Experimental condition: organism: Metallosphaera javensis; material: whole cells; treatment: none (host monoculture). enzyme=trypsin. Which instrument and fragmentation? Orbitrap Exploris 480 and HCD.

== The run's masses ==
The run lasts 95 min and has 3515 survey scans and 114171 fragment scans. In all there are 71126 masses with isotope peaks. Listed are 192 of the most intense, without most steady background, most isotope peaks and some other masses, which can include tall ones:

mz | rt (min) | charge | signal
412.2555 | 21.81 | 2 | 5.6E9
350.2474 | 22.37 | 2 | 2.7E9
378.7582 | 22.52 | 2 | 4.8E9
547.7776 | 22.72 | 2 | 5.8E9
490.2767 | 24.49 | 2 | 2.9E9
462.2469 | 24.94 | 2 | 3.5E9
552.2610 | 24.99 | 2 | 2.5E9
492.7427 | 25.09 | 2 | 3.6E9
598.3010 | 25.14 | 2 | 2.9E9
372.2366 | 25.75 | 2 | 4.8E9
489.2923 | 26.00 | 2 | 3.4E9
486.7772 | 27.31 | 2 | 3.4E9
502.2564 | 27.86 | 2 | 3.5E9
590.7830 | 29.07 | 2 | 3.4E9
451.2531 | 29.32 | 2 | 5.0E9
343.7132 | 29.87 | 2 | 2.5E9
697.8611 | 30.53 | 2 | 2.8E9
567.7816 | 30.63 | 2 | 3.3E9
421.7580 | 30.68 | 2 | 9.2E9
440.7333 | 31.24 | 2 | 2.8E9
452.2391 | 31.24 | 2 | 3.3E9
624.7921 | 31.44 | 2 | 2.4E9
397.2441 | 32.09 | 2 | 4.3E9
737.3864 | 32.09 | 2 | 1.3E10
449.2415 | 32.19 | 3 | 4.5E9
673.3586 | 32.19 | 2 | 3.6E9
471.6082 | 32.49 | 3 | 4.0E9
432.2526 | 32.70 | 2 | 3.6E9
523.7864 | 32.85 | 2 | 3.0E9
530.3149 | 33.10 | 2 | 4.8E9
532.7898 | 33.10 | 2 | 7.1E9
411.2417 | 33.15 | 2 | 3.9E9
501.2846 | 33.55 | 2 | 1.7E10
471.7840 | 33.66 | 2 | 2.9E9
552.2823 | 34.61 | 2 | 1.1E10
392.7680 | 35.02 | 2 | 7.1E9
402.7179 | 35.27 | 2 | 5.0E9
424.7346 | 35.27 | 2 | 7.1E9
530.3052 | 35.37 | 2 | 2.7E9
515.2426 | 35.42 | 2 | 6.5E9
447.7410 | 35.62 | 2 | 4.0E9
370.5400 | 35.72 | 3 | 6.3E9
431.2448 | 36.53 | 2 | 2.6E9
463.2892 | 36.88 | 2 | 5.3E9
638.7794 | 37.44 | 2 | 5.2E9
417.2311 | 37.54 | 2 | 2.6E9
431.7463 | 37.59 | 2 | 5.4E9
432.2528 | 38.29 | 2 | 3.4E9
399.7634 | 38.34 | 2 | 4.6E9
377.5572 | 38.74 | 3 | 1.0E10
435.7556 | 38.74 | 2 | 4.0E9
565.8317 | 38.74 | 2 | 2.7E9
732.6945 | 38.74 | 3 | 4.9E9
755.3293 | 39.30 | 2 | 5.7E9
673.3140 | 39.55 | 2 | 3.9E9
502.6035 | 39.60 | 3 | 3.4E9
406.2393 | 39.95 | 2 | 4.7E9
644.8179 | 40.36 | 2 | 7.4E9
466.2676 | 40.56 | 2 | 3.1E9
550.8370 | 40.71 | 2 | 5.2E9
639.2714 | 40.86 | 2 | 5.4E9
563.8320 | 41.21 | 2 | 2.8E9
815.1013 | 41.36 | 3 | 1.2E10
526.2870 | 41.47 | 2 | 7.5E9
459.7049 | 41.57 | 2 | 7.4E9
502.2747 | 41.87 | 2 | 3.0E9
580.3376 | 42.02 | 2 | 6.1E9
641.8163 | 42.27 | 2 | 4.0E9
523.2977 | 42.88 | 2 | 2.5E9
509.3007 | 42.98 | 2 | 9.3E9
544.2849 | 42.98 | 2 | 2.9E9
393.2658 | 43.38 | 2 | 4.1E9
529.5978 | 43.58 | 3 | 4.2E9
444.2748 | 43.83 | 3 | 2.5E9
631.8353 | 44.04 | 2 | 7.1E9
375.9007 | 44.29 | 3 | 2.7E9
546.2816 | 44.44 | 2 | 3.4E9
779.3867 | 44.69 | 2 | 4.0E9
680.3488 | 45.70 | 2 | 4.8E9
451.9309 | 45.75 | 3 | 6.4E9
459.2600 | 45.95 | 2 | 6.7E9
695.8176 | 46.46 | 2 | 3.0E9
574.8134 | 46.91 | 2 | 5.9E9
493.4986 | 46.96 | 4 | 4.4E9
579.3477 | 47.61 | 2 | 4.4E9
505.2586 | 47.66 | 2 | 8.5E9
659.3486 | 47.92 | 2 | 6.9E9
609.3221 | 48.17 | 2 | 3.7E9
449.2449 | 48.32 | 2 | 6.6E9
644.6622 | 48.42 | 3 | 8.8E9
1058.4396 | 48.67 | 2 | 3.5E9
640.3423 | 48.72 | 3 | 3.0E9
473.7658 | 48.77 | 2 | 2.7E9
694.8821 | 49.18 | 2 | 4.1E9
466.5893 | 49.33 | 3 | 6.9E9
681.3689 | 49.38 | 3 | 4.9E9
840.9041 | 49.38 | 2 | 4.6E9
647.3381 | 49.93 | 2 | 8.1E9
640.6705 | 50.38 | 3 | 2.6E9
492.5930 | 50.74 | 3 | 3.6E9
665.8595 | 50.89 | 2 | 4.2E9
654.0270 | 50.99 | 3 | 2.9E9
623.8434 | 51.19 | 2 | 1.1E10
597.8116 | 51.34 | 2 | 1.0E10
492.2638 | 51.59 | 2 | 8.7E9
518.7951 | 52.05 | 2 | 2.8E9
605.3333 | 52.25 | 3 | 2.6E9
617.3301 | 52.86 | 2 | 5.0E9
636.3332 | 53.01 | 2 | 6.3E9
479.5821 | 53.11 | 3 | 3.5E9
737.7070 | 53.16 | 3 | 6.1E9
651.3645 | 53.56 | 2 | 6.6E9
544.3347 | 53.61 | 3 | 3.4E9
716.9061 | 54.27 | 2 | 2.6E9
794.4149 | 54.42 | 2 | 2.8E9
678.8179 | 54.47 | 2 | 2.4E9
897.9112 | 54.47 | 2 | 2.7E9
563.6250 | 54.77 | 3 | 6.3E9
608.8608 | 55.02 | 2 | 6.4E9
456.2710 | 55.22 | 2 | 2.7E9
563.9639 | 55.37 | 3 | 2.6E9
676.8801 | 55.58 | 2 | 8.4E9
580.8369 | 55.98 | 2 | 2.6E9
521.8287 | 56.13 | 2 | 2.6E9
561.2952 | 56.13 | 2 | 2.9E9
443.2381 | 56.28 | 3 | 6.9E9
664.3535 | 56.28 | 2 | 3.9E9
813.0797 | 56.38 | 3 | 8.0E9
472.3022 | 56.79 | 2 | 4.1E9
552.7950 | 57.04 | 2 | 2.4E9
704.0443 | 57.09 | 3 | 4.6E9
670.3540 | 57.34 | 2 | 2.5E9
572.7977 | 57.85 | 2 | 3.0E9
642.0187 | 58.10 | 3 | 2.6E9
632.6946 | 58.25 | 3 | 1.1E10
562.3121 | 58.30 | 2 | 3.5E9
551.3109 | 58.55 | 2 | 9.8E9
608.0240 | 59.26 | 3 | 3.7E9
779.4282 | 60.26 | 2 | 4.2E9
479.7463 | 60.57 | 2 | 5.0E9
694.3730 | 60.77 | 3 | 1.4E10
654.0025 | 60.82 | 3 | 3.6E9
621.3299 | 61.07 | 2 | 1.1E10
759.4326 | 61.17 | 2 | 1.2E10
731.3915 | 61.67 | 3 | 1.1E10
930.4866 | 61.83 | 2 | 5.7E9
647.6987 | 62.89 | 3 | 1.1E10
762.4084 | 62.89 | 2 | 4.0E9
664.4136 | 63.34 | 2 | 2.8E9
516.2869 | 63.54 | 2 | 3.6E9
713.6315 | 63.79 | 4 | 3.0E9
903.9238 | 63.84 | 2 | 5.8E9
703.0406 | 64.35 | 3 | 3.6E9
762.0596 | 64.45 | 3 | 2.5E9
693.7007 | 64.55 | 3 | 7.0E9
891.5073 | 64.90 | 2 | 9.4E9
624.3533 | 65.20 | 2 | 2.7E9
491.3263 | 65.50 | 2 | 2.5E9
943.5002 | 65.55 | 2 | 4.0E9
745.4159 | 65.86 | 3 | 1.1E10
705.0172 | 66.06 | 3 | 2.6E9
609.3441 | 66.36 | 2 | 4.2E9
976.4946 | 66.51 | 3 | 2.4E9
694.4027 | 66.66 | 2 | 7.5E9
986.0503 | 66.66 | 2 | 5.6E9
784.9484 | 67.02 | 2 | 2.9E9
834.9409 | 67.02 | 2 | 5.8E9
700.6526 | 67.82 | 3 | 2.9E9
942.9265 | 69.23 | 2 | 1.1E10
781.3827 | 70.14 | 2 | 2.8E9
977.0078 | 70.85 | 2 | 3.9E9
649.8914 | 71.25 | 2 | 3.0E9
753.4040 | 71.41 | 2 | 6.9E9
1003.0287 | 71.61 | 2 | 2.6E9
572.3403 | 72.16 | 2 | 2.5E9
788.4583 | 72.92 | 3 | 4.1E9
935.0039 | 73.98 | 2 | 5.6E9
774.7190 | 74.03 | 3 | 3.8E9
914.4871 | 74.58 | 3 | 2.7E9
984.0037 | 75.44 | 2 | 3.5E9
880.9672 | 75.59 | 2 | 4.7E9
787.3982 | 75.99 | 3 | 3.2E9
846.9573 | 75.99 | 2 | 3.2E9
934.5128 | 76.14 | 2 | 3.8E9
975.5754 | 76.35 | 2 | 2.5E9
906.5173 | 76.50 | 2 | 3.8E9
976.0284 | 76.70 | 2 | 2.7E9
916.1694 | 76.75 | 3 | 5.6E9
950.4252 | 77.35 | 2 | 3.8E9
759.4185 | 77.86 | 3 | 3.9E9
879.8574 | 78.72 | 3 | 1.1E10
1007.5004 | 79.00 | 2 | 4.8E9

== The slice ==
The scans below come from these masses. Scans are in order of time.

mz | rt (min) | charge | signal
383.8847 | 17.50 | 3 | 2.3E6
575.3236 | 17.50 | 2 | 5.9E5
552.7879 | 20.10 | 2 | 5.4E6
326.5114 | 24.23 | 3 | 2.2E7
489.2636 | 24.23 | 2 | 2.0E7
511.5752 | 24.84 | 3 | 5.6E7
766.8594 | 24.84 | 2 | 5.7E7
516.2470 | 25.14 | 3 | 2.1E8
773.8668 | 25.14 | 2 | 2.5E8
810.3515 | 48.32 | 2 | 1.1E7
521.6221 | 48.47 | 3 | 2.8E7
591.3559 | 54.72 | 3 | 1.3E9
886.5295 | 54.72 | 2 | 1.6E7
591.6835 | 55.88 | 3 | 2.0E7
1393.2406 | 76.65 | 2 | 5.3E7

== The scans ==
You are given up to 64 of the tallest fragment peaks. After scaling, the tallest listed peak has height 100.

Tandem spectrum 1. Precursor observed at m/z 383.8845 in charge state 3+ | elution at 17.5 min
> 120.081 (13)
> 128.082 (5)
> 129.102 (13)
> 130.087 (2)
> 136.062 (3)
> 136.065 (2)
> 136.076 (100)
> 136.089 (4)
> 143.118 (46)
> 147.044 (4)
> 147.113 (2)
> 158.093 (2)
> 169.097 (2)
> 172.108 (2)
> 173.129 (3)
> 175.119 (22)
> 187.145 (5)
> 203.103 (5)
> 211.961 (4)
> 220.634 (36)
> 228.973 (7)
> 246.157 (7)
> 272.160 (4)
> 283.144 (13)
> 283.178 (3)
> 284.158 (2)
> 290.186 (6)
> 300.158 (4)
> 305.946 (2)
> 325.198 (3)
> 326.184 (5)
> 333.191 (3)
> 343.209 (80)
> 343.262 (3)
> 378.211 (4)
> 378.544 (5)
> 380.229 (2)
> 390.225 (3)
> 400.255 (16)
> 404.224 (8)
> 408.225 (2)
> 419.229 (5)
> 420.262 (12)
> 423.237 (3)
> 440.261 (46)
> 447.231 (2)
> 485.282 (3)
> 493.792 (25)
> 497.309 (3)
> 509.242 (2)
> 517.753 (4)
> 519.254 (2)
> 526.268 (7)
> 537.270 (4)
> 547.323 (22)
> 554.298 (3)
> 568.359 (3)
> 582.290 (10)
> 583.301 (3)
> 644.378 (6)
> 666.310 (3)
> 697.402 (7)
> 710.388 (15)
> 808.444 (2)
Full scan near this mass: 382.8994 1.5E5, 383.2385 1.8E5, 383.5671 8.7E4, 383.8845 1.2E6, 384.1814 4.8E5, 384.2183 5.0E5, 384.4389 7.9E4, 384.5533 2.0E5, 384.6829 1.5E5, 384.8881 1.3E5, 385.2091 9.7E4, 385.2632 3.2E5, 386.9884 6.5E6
Fragment assignments:
175.119	y1 +R
246.157	y2 +A
343.209	y3 +P
172.108	y3++
440.261	y4 +P
220.634	y4++
568.359	y5 +K
697.402	y6 +E
420.262	y7++ +K[Methyl]
493.792	y8++ +F
582.290	b4
710.388	b5 +K
404.224	b6++ +P
158.093	y1-NH3
325.198	y3-H2O
326.184	y3-NH3
423.237	y4-NH3
485.282	y8-NH3++
283.144	a2
554.298	a4
378.211	prec-NH3+++
169.097	int(PA)
272.160	int(K[Methyl]E)
290.186	int(FK[Methyl])
400.255	int(K[Methyl]EK)
419.229	int(FK[Methyl]E)
497.309	int(K[Methyl]EKP)
547.323	int(FK[Methyl]EK)
120.081	Imm-F
136.076	Imm-Y
378.544	prec-NH3+++ 13C
Matches:
#1 YFK[Methyl]EKPPAR, probability 90%

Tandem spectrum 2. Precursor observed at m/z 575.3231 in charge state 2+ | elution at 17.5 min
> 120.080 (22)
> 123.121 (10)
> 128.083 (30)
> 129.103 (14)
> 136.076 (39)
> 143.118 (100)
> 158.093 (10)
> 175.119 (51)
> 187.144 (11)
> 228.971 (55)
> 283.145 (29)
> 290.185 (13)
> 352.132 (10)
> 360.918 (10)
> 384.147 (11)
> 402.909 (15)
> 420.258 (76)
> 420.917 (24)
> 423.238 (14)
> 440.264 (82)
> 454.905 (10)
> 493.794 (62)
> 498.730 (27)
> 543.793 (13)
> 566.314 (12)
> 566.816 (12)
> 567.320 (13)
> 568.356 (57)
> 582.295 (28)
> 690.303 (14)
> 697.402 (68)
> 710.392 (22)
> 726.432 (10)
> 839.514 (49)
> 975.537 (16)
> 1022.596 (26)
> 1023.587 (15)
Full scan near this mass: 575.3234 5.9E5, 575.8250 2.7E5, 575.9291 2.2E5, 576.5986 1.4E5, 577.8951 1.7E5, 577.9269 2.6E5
The same neutral mass as scan 1, in a different charge state and at about the same time. Shared peaks include scan 1's b4, b5, y1, y4, y5, y6, y7++ and y8++.
Fragment assignments:
175.119	y1 +R
440.264	y4 +PPA
568.356	y5 +K
697.402	y6 +E
839.514	y7 +K[Methyl]
420.258	y7++
493.794	y8++ +F
582.295	b4
710.392	b5 +K
975.537	b8 +PPA
158.093	y1-NH3
423.238	y4-NH3
283.145	a2
566.314	prec-H2O++
566.816	prec-NH3++
290.185	int(FK[Methyl])
120.080	Imm-F
136.076	Imm-Y
567.320	prec-NH3++ 13C
Matches:
#1 YFK[Methyl]EKPPAR, probability 90%

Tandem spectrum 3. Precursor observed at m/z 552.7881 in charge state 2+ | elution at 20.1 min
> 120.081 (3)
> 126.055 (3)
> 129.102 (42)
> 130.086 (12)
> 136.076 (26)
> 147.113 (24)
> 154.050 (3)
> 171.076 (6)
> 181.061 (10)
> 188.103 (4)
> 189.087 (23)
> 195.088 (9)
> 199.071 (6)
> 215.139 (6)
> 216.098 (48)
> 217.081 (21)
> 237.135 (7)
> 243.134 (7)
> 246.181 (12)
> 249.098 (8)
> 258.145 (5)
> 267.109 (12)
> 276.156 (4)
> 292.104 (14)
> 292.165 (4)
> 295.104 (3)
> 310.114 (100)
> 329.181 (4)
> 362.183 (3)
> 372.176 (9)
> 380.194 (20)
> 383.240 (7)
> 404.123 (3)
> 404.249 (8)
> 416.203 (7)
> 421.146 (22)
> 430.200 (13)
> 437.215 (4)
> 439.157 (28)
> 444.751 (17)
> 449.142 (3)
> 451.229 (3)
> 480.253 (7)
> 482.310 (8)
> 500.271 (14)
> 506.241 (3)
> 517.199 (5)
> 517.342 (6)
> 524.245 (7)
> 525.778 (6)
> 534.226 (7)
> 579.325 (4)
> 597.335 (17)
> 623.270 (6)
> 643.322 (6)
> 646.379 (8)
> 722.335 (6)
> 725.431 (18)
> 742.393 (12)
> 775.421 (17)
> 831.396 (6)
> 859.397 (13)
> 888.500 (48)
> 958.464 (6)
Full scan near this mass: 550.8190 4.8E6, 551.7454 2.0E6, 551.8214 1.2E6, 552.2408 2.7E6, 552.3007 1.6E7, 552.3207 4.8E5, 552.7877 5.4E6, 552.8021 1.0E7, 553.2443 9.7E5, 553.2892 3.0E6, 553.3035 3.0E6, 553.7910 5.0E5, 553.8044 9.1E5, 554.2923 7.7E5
Fragment assignments:
147.113	y1 +K
246.181	y2 +V
383.240	y3 +H
482.310	y4 +V
597.335	y5 +D
725.431	y6 +K
888.500	y7 +Y
444.751	y7++
217.081	b2 +SE
623.270	b5 +YKD
722.335	b6 +V
859.397	b7 +H
430.200	b7++
958.464	b8 +V
129.102	y1-H2O
130.086	y1-NH3
579.325	y5-H2O
500.271	y8-H2O++
199.071	b2-H2O
189.087	a2
831.396	a7
451.229	int(DVHV)
480.253	int(KDVH)
136.076	Imm-Y
Matches:
#1 SEYKDVHVK, probability 99%

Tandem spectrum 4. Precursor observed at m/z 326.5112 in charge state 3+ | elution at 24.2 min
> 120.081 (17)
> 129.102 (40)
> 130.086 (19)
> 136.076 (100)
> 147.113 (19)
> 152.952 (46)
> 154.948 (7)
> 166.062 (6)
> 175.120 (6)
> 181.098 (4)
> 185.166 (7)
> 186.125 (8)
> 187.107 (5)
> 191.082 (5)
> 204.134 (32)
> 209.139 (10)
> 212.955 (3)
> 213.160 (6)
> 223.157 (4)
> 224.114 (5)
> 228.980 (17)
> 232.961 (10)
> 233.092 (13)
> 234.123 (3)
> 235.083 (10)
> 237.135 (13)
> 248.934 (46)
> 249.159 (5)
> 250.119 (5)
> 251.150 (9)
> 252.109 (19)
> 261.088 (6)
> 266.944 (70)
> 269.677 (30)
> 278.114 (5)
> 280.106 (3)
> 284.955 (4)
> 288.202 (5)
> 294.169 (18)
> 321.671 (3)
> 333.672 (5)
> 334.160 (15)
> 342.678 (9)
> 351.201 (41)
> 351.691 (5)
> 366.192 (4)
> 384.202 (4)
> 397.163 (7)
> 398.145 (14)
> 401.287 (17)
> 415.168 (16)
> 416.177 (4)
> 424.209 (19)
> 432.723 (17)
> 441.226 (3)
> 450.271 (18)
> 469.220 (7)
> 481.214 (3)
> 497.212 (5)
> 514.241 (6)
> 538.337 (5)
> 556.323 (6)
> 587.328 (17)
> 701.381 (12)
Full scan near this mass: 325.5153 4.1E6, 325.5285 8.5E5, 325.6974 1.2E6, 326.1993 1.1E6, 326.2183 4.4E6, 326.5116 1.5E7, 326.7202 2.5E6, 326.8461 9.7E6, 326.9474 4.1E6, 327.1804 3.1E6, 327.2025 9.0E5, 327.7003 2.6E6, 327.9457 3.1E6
Fragment assignments:
147.113	y1 +K
204.134	y2 +G
351.201	y3 +F
450.271	y4 +V
587.328	y5 +H
294.169	y5++
701.381	y6 +N
432.723	y7++ +Y
129.102	y1-H2O
130.086	y1-NH3
186.125	y2-H2O
187.107	y2-NH3
342.678	y6-NH3++
424.209	y7-NH3++
249.159	a2
384.202	int(HVF)
441.226	int(HVFG)
514.241	int(YNHV)
120.081	Imm-F
136.076	Imm-Y
Matches:
#1 IYNHVFGK, probability 99%

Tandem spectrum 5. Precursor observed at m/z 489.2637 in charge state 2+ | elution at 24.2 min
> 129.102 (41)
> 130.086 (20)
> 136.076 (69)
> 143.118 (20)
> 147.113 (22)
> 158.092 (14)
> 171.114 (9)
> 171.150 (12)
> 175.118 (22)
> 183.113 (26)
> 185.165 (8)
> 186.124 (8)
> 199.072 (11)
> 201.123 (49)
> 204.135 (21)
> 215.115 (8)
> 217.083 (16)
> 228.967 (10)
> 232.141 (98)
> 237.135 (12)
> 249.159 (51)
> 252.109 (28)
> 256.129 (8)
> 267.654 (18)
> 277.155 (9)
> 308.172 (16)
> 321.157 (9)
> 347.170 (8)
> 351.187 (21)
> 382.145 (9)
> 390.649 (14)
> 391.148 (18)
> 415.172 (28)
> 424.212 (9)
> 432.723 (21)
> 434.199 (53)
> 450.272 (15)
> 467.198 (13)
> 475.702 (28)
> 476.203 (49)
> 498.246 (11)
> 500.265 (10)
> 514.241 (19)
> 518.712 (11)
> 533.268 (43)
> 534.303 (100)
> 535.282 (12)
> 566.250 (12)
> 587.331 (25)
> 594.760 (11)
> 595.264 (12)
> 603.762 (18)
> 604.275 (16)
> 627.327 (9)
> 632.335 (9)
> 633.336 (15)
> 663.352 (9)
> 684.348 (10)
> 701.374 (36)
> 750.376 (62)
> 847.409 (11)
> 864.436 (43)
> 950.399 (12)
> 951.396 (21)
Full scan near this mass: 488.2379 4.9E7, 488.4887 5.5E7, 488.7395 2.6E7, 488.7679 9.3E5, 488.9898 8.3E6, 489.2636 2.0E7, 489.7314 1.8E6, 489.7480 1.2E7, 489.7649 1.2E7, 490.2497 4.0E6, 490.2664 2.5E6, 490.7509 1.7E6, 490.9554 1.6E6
Same neutral mass as scan 4, at another charge and at about the same time. The peaks in common include scan 4's y1, y2, y4, y5, y6 and y7++.
Fragment assignments:
147.113	y1 +K
204.135	y2 +G
450.272	y4 +VF
587.331	y5 +H
701.374	y6 +N
351.187	y6++
864.436	y7 +Y
432.723	y7++
277.155	b2 +IY
627.327	b5 +NHV
129.102	y1-H2O
130.086	y1-NH3
186.124	y2-H2O
684.348	y6-NH3
847.409	y7-NH3
424.212	y7-NH3++
249.159	a2
415.172	int(YNH)
498.246	int(NHVF)
514.241	int(YNHV)
136.076	Imm-Y
Matches:
#1 IYNHVFGK, probability 99%
Probably co-isolated: AVHSSEHSDPTGIVVSDGR, 4+, precursor 488.24. Ions: b2 171.114, y1 175.118, y2 232.141, b3 308.172, y3 347.170, y4 434.199, y5 533.268, y6 632.335, b9 950.399

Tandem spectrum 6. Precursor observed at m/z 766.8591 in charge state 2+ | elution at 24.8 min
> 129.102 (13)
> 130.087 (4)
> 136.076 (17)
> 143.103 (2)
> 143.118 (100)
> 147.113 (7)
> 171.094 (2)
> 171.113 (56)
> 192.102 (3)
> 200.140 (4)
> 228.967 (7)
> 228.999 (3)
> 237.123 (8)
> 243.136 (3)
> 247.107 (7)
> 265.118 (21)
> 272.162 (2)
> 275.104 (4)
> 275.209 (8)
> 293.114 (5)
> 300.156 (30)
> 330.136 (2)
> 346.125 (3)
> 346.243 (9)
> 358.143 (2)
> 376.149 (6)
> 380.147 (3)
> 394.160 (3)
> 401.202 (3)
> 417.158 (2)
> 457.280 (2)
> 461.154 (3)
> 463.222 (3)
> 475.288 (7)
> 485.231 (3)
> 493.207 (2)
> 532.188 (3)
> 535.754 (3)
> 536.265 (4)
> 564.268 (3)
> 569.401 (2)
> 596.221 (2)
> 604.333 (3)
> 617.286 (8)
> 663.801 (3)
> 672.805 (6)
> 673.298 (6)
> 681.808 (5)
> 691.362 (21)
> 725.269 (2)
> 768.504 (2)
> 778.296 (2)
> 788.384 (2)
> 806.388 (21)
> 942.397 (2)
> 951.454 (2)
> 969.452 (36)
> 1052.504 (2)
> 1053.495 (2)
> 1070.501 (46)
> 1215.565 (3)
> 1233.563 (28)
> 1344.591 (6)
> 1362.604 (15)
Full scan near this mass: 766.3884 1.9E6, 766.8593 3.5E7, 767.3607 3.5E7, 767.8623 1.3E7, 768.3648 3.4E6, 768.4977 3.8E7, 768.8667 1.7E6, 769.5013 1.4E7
Fragment assignments:
147.113	y1 +K
275.209	y2 +K
346.243	y3 +A
475.288	y4 +E
604.333	y5 +E
691.362	y6 +S
806.388	y7 +D
969.452	y8 +Y
485.231	y8++
1070.501	y9 +T
535.754	y9++
1233.563	y10 +Y
617.286	y10++
1362.604	y11 +E
681.808	y11++
171.113	b2 +GI
300.156	b3 +E
463.222	b4 +Y
564.268	b5 +T
129.102	y1-H2O
130.087	y1-NH3
457.280	y4-H2O
788.384	y7-H2O
1215.565	y10-H2O
1344.591	y11-H2O
672.805	y11-H2O++
673.298	y11-NH3++
143.118	a2
272.162	a3
200.140	int(AK)
237.123	int(YT-CO)
243.136	int(IE)
247.107	int(YT-H2O)
265.118	int(YT)
275.104	int(EY-H2O)
293.114	int(EY)
346.125	int(SEE)
376.149	int(EYT-H2O)
380.147	int(TYD)
394.160	int(EYT)
461.154	int(DSEE)
136.076	Imm-Y
Matches:
#1 GIEYTYDSEEAKK, probability 99%

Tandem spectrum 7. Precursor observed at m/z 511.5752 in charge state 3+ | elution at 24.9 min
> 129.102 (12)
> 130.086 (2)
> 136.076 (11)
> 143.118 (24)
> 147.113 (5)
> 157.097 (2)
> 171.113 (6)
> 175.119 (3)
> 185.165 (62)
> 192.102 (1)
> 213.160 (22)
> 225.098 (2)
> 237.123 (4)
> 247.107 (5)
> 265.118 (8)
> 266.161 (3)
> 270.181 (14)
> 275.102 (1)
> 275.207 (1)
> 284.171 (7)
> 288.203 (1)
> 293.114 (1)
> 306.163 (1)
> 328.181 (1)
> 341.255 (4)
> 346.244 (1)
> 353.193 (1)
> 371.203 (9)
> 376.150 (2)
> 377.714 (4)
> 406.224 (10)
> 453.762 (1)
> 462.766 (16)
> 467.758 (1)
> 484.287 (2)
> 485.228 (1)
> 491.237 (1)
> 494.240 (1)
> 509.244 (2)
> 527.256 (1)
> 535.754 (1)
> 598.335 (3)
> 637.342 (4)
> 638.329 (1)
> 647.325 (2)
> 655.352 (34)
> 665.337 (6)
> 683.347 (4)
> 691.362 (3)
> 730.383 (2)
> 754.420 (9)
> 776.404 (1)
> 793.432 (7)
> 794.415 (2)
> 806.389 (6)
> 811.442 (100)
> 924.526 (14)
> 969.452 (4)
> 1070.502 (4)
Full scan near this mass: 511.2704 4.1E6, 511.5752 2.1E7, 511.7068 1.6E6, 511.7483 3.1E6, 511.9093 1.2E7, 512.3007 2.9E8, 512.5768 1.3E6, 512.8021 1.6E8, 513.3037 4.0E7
Same neutral mass as scan 6, in a different charge state and at about the same time. Shared peaks include that scan's y2, y3, y6, y7, y8, y8++, y9 and y9++.
Fragment assignments:
147.113	y1 +K
275.207	y2 +K
346.244	y3 +A
691.362	y6 +SEE
806.389	y7 +D
969.452	y8 +Y
485.228	y8++
1070.502	y9 +T
535.754	y9++
171.113	b2 +GI
129.102	y1-H2O
130.086	y1-NH3
143.118	a2
136.076	Imm-Y
Matches:
#1 GIEYTYDSEEAKK, probability 90%
Probably co-isolated: VLGVGNISHK, 2+, precursor 512.30. Ions: b2 213.160, b3 270.181, y2 284.171, y3 371.203, y4 484.287, y5 598.335, y6 655.352, y7 754.420, y8 811.442, y9 924.526

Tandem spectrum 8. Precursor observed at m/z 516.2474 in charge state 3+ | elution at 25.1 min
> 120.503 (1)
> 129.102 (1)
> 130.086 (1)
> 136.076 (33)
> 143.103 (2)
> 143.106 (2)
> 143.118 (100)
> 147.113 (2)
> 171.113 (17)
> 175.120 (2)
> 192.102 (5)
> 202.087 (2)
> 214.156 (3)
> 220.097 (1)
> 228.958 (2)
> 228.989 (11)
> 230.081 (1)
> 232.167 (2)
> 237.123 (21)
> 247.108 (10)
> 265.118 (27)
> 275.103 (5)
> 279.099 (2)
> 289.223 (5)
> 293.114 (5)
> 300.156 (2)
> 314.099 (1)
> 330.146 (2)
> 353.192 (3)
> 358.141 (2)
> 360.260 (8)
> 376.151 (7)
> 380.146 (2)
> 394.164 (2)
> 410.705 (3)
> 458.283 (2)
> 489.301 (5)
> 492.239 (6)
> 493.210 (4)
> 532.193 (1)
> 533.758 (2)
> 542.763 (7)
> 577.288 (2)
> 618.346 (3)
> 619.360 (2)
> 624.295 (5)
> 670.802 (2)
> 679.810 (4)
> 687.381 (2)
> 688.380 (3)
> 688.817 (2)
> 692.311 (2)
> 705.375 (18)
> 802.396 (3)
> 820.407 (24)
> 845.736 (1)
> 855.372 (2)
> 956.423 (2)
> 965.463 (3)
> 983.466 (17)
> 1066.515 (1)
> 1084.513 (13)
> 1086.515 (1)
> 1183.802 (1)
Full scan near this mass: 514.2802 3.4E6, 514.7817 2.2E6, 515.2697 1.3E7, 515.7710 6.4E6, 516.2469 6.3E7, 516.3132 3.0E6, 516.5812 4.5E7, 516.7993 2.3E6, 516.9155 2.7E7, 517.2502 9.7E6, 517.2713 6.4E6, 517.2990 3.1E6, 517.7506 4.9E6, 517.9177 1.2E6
Relative to scan 7, this peptide measures about 14.02 Da heavier. Shared peaks include that scan's b2 and y1. Moved by the same mass: that scan's y2 to 289.223, y3 to 360.260, y6 to 705.375, y7 to 820.407, y8 to 983.466.
Fragment assignments:
147.113	y1 +K
289.223	y2 +K[Methyl]
360.260	y3 +A
489.301	y4 +E
618.346	y5 +E
705.375	y6 +S
353.192	y6++
820.407	y7 +D
410.705	y7++
983.466	y8 +Y
492.239	y8++
1084.513	y9 +T
542.763	y9++
624.295	y10++ +Y
688.817	y11++ +E
171.113	b2 +GI
300.156	b3 +E
129.102	y1-H2O
130.086	y1-NH3
802.396	y7-H2O
965.463	y8-H2O
1066.515	y9-H2O
533.758	y9-H2O++
679.810	y11-H2O++
692.311	b12-NH3++
143.118	a2
214.156	int(AK[Methyl])
237.123	int(YT-CO)
247.108	int(YT-H2O)
265.118	int(YT)
275.103	int(EY-H2O)
279.099	int(YD)
293.114	int(EY)
376.151	int(EYT-H2O)
380.146	int(TYD)
394.164	int(EYT)
136.076	Imm-Y
Matches:
#1 GIEYTYDSEEAK[Methyl]K, probability 90%

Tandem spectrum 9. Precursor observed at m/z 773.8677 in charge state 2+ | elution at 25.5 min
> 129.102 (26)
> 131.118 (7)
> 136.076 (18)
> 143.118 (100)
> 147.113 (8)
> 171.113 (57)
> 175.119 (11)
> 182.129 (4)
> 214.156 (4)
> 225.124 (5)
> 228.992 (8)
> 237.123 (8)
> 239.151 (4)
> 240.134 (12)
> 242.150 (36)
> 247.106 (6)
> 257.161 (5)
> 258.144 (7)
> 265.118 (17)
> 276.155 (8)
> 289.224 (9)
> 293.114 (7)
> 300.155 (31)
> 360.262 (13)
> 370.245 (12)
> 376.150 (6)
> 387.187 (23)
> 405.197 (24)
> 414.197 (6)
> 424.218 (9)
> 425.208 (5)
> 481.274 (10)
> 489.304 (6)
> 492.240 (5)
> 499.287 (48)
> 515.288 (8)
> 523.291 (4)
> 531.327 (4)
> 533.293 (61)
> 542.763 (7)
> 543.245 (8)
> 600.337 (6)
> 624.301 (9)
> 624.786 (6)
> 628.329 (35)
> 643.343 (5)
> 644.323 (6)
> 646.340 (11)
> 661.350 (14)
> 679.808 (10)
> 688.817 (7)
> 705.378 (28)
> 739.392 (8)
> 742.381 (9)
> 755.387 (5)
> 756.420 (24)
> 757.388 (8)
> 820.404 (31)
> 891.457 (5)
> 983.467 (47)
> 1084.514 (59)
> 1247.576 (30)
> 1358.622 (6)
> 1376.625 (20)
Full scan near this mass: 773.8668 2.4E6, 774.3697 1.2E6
Same neutral mass as scan 8, at another charge and at about the same time. Shared peaks include that scan's y6, y7, y8, y8++, y9, y9++, y10++ and y11++.
Fragment assignments:
147.113	y1 +K
289.224	y2 +K[Methyl]
360.262	y3 +A
489.304	y4 +E
705.378	y6 +SE
820.404	y7 +D
983.467	y8 +Y
492.240	y8++
1084.514	y9 +T
542.763	y9++
1247.576	y10 +Y
624.301	y10++
1376.625	y11 +E
688.817	y11++
171.113	b2 +GI
300.155	b3 +E
129.102	y1-H2O
600.337	y5-H2O
1358.622	y11-H2O
679.808	y11-H2O++
143.118	a2
214.156	int(AK[Methyl])
237.123	int(YT-CO)
247.106	int(YT-H2O)
265.118	int(YT)
293.114	int(EY)
136.076	Imm-Y
Matches:
#1 GIEYTYDSEEAK[Methyl]K, probability 90%

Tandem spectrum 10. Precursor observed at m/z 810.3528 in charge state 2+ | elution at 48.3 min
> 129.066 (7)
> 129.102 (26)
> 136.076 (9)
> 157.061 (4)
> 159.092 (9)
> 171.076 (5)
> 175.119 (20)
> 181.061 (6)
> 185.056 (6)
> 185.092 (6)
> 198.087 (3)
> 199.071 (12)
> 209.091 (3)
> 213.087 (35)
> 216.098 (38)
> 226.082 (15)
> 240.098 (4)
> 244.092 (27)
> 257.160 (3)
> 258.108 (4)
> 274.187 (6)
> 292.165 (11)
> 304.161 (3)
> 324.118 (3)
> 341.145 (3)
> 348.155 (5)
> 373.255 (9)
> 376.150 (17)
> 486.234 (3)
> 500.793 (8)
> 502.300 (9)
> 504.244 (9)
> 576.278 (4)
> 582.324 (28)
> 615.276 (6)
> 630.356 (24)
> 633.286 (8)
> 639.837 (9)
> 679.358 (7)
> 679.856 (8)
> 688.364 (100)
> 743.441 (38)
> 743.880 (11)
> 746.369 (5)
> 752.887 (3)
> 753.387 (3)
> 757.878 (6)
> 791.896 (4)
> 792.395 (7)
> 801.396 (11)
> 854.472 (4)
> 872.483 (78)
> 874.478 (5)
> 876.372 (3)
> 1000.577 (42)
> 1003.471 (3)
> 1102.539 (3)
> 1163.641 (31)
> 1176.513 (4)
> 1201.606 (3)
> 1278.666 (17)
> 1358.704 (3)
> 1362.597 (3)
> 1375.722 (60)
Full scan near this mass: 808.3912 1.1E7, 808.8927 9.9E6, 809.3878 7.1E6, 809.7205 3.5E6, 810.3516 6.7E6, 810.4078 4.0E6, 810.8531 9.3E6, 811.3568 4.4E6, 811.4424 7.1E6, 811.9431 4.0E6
Fragment assignments:
576.278	y4
1176.513	y9
1362.597	y10 +W
258.108	b2 +EQ
129.102	y1-H2O
240.098	b2-H2O
159.092	Imm-W
Matches:
#1 EQWDEQDINWEK, probability 90%

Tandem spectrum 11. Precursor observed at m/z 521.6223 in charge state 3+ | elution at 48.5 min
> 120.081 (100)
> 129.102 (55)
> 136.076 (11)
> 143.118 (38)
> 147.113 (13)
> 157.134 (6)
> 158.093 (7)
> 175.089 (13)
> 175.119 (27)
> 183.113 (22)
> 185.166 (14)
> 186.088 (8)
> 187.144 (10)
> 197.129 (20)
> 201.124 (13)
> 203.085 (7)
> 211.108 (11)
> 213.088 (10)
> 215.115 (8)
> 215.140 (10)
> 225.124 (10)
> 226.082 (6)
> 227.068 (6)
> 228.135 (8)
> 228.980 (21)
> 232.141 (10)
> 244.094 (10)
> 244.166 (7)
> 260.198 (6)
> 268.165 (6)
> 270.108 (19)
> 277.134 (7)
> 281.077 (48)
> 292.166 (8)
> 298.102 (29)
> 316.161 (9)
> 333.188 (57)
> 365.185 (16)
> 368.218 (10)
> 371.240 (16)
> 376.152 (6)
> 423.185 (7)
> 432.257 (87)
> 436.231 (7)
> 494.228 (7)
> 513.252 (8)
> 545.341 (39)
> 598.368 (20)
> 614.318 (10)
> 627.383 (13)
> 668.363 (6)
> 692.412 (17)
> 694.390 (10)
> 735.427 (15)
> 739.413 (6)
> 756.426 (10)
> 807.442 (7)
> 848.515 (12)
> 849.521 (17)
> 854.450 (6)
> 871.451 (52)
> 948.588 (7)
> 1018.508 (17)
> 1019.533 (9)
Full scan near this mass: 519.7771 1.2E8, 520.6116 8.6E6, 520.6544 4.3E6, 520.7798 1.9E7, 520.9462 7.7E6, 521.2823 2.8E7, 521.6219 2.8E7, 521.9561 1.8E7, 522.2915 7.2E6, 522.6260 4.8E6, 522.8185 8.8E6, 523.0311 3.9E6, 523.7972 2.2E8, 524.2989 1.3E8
Fragment assignments:
175.119	y1 +R
232.141	y2 +G
333.188	y3 +T
432.257	y4 +V
545.341	y5 +L
692.412	y6 +F
807.442	y7 +D
627.383	b6
756.426	b7 +E
871.451	b8 +D
436.231	b8++
1018.508	b9 +F
158.093	y1-NH3
215.115	y2-NH3
316.161	y3-NH3
183.113	int(VT-H2O)
201.124	int(VT)
226.082	int(NE-H2O)
228.135	int(LN)
244.094	int(NE)
120.081	Imm-F
Matches:
#1 SGIK[Methyl]LNEDFLVTGR, probability 80%

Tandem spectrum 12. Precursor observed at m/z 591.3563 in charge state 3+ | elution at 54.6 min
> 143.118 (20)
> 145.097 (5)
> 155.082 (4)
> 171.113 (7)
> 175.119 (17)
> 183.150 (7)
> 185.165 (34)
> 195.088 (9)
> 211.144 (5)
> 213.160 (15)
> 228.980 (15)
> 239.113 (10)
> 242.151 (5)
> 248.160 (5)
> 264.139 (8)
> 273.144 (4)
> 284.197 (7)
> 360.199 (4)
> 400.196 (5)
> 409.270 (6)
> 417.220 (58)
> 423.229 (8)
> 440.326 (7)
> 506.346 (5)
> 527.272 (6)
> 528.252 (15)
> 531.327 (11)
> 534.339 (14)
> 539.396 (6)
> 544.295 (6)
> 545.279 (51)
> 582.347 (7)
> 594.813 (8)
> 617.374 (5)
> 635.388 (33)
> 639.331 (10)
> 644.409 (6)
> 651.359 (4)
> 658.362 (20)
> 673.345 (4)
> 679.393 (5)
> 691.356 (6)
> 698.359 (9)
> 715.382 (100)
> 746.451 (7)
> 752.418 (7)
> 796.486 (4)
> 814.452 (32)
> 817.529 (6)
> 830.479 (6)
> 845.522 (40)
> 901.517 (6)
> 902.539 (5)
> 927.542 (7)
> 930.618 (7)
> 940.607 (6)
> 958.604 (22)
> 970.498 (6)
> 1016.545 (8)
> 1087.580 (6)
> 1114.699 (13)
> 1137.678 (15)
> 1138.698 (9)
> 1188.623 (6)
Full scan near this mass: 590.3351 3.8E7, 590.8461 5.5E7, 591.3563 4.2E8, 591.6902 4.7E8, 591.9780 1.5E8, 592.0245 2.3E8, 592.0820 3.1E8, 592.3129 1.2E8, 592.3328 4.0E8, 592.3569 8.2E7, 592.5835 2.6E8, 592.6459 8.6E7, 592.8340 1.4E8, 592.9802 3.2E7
Fragment assignments:
175.119	y1 +R
360.199	y3 +GQ
417.220	y4 +G
545.279	y5 +Q
273.144	y5++
658.362	y6 +L
715.382	y7 +G
814.452	y8 +V
927.542	y9 +L
1137.678	y11 +PL
213.160	b2 +VI
284.197	b3 +A
534.339	b5 +IH
635.388	b6 +T
845.522	b8 +PL
958.604	b9 +L
1114.699	b11 +VG
400.196	y4-NH3
528.252	y5-NH3
698.359	y7-NH3
679.393	y13-H2O++
617.374	b6-H2O
185.165	a2
506.346	a5
817.529	a8
930.618	a9
143.118	int(GL-CO)
171.113	int(GL)
183.150	int(PL-CO)
211.144	int(PL)
239.113	int(HT)
242.151	int(LQ)
Matches:
#1 VIAIHTPLLVGLQGGQR, probability 99%

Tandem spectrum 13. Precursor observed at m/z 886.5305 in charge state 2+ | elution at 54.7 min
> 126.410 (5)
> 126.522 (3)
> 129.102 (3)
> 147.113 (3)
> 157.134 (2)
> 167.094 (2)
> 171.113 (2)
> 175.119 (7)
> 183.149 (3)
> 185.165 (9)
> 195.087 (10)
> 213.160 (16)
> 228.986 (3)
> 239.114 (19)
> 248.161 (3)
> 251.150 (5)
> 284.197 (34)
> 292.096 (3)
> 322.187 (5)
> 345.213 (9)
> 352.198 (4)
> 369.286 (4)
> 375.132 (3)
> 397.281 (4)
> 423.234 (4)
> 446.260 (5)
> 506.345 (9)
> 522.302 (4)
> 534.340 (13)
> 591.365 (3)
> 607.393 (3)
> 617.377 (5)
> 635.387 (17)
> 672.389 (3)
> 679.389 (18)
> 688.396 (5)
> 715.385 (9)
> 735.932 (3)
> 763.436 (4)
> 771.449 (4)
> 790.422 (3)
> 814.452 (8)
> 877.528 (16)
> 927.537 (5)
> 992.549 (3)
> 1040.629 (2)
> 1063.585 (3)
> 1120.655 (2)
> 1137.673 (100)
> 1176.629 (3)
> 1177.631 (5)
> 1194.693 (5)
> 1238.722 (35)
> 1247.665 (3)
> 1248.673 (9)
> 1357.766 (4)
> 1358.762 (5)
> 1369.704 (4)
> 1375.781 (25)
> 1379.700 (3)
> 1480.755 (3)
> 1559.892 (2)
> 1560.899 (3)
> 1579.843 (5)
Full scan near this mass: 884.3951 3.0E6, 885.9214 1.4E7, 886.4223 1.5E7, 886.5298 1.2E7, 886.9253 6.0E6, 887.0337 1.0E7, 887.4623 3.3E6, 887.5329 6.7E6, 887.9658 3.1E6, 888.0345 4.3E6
Same neutral mass as scan 12, at another charge and at about the same time. The peaks in common include scan 12's b3, b5, b6, y1, y7, y8, y9 and y11.
Fragment assignments:
175.119	y1 +R
715.385	y7
814.452	y8 +V
927.537	y9 +L
1040.629	y10 +L
1137.673	y11 +P
1238.722	y12 +T
1375.781	y13 +H
688.396	y13++
1559.892	y15 +AI
213.160	b2 +VI
284.197	b3 +A
397.281	b4 +I
534.340	b5 +H
635.387	b6 +T
1120.655	y11-NH3
1357.766	y13-H2O
1358.762	y13-NH3
679.389	y13-H2O++
735.932	y14-H2O++
771.449	y15-H2O++
617.377	b6-H2O
185.165	a2
369.286	a4
506.345	a5
607.393	a6
877.528	prec-H2O++
171.113	int(GL)
239.114	int(HT)
251.150	int(IH)
322.187	int(AIH)
352.198	int(IHT)
423.234	int(AIHT)
1560.899	y15 13C
Matches:
#1 VIAIHTPLLVGLQGGQR, probability 99%

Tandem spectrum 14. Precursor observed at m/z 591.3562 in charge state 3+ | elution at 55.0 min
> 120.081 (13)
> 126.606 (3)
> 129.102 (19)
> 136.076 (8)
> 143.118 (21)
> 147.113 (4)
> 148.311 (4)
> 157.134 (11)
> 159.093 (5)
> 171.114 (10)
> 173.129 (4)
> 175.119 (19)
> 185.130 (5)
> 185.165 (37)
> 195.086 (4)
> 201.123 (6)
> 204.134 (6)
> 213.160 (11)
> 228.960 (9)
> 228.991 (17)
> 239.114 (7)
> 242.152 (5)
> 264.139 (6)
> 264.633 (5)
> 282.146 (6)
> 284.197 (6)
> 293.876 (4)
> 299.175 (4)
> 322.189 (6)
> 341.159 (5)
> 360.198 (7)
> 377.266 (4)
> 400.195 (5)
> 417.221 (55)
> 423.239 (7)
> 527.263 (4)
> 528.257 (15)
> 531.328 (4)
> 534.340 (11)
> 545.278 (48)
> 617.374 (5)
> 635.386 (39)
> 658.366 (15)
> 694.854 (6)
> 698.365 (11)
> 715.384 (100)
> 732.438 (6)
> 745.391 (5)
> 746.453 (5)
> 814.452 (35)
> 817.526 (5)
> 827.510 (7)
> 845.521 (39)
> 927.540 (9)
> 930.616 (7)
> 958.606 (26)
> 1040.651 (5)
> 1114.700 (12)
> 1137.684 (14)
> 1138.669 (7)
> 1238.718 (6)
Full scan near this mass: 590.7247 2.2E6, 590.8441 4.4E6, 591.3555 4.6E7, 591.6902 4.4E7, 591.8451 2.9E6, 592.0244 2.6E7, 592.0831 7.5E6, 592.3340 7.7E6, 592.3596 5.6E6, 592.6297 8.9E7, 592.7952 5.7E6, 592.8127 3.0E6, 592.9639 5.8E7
The same precursor as scan 12 and at about the same time. The peaks in common include that scan's y3, y4, y5, y6, y7, y8, y9 and y11.
Fragment assignments:
175.119	y1 +R
360.198	y3 +GQ
417.221	y4 +G
545.278	y5 +Q
658.366	y6 +L
715.384	y7 +G
814.452	y8 +V
927.540	y9 +L
1137.684	y11 +PL
1238.718	y12 +T
213.160	b2 +VI
284.197	b3 +A
534.340	b5 +IH
635.386	b6 +T
732.438	b7 +P
845.521	b8 +L
958.606	b9 +L
1114.700	b11 +VG
400.195	y4-NH3
528.257	y5-NH3
264.633	y5-NH3++
698.365	y7-NH3
617.374	b6-H2O
827.510	b8-H2O
185.165	a2
817.526	a8
930.616	a9
143.118	int(GL-CO)
157.134	int(IA-CO)
171.114	int(GL)
185.130	int(IA)
239.114	int(HT)
242.152	int(LQ)
322.189	int(AIH)
Matches:
#1 VIAIHTPLLVGLQGGQR, probability 99%

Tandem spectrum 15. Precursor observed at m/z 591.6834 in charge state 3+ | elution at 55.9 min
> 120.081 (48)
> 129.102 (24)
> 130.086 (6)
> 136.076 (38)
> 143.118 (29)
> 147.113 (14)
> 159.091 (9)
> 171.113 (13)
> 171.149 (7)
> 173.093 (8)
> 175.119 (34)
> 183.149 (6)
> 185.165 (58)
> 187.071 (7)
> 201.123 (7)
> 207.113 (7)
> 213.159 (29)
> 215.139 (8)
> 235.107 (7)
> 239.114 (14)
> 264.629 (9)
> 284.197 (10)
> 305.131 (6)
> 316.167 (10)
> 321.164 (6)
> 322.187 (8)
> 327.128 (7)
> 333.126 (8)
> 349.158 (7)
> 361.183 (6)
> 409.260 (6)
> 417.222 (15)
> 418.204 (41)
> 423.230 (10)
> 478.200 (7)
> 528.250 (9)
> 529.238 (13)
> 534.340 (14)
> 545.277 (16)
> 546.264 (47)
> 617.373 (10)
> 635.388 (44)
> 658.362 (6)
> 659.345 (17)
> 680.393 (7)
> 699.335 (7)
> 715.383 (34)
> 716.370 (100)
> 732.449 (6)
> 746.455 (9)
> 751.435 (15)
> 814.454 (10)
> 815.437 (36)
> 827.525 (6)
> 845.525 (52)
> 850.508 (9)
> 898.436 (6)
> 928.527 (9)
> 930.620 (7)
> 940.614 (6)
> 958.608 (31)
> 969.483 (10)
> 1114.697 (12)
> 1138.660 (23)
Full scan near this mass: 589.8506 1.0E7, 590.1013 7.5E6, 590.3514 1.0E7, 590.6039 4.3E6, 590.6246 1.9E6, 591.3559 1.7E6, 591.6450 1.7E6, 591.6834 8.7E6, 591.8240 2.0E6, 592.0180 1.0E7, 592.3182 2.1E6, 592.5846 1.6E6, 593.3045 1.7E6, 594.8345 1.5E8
Relative to scan 12, this peptide measures about 0.98 Da heavier. Recurring here: that scan's b2, b3, b5, b6, b8, b9, b11 and y1. Moved by the same mass: that scan's y3 to 361.183, y4 to 418.204, y5 to 546.264, y6 to 659.345, y7 to 716.370.
Fragment assignments:
175.119	y1 +R
361.183	y3 +GQ[Deamidated]
418.204	y4 +G
546.264	y5 +Q
659.345	y6 +L
716.370	y7 +G
815.437	y8 +V
928.527	y9 +L
1138.660	y11 +PL
213.159	b2 +VI
284.197	b3 +A
534.340	b5 +IH
635.388	b6 +T
845.525	b8 +PL
958.608	b9 +L
1114.697	b11 +VG
529.238	y5-NH3
617.373	b6-H2O
185.165	a2
930.620	a9
143.118	int(GL-CO)
171.113	int(GL)
187.071	int(GQ[Deamidated])
239.114	int(HT)
322.187	int(AIH)
Matches:
#1 VIAIHTPLLVGLQGGQ[Deamidated]R, probability 95%

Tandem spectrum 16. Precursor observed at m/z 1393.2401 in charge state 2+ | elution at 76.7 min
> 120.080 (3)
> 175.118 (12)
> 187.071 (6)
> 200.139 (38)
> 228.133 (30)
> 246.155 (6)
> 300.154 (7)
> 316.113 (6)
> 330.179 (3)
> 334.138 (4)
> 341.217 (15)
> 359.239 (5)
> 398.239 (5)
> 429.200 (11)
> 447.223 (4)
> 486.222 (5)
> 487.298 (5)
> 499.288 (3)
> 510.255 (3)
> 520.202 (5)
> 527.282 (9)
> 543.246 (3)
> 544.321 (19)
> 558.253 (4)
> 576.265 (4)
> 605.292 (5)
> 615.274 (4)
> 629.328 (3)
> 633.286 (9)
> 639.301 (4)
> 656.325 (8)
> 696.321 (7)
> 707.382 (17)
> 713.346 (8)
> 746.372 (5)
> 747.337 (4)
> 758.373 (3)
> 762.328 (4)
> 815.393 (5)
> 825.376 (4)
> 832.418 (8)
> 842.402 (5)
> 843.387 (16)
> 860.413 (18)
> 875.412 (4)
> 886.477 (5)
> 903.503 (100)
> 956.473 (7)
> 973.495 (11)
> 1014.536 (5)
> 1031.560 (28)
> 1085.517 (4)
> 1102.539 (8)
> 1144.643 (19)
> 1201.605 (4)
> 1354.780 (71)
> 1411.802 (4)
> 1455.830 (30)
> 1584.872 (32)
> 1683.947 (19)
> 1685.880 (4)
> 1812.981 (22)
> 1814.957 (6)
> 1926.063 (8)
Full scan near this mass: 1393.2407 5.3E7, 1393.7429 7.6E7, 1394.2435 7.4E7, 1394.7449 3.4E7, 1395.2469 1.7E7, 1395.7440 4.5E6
Fragment assignments:
175.118	y1 +R
246.155	y2 +A
359.239	y3 +L
487.298	y5 +GA
544.321	y6 +G
707.382	y7 +Y
903.503	y9 +PV
1031.560	y10 +Q
1144.643	y11 +L
1354.780	y13 +PI
1455.830	y14 +T
1584.872	y15 +E
1683.947	y16 +V
1812.981	y17 +E
1926.063	y18 +I
228.133	b2 +NI
341.217	b3 +L
398.239	b4 +G
527.282	b5 +E
656.325	b6 +E
713.346	b7 +G
860.413	b8 +F
973.495	b9 +I
1102.539	b10 +E
1201.605	b11 +V
886.477	y9-NH3
1014.536	y10-NH3
510.255	b5-NH3
639.301	b6-NH3
696.321	b7-NH3
842.402	b8-H2O
843.387	b8-NH3
956.473	b9-NH3
1085.517	b10-NH3
200.139	a2
499.288	a5
832.418	a8
187.071	int(GE)
300.154	int(LGE)
316.113	int(GEE)
334.138	int(EGF)
429.200	int(LGEE)
447.223	int(EGFI)
120.080	Imm-F
Matches:
#1 NILGEEGFIEVETPILQPVYGGALAR, probability 99%

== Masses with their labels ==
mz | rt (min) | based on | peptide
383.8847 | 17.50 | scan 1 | YFK[Methyl]EKPPAR
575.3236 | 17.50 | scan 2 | YFK[Methyl]EKPPAR
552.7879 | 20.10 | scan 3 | SEYKDVHVK
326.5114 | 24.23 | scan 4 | IYNHVFGK
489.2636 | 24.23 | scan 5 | IYNHVFGK
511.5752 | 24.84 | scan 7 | GIEYTYDSEEAKK
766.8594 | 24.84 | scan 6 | GIEYTYDSEEAKK
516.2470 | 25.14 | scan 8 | GIEYTYDSEEAK[Methyl]K
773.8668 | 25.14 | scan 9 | GIEYTYDSEEAK[Methyl]K
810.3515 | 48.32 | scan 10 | EQWDEQDINWEK
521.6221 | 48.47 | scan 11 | SGIK[Methyl]LNEDFLVTGR (uncertain)
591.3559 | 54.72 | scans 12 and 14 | VIAIHTPLLVGLQGGQR
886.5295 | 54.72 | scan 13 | VIAIHTPLLVGLQGGQR
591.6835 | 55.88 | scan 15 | VIAIHTPLLVGLQGGQ[Deamidated]R
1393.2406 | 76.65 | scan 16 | NILGEEGFIEVETPILQPVYGGALAR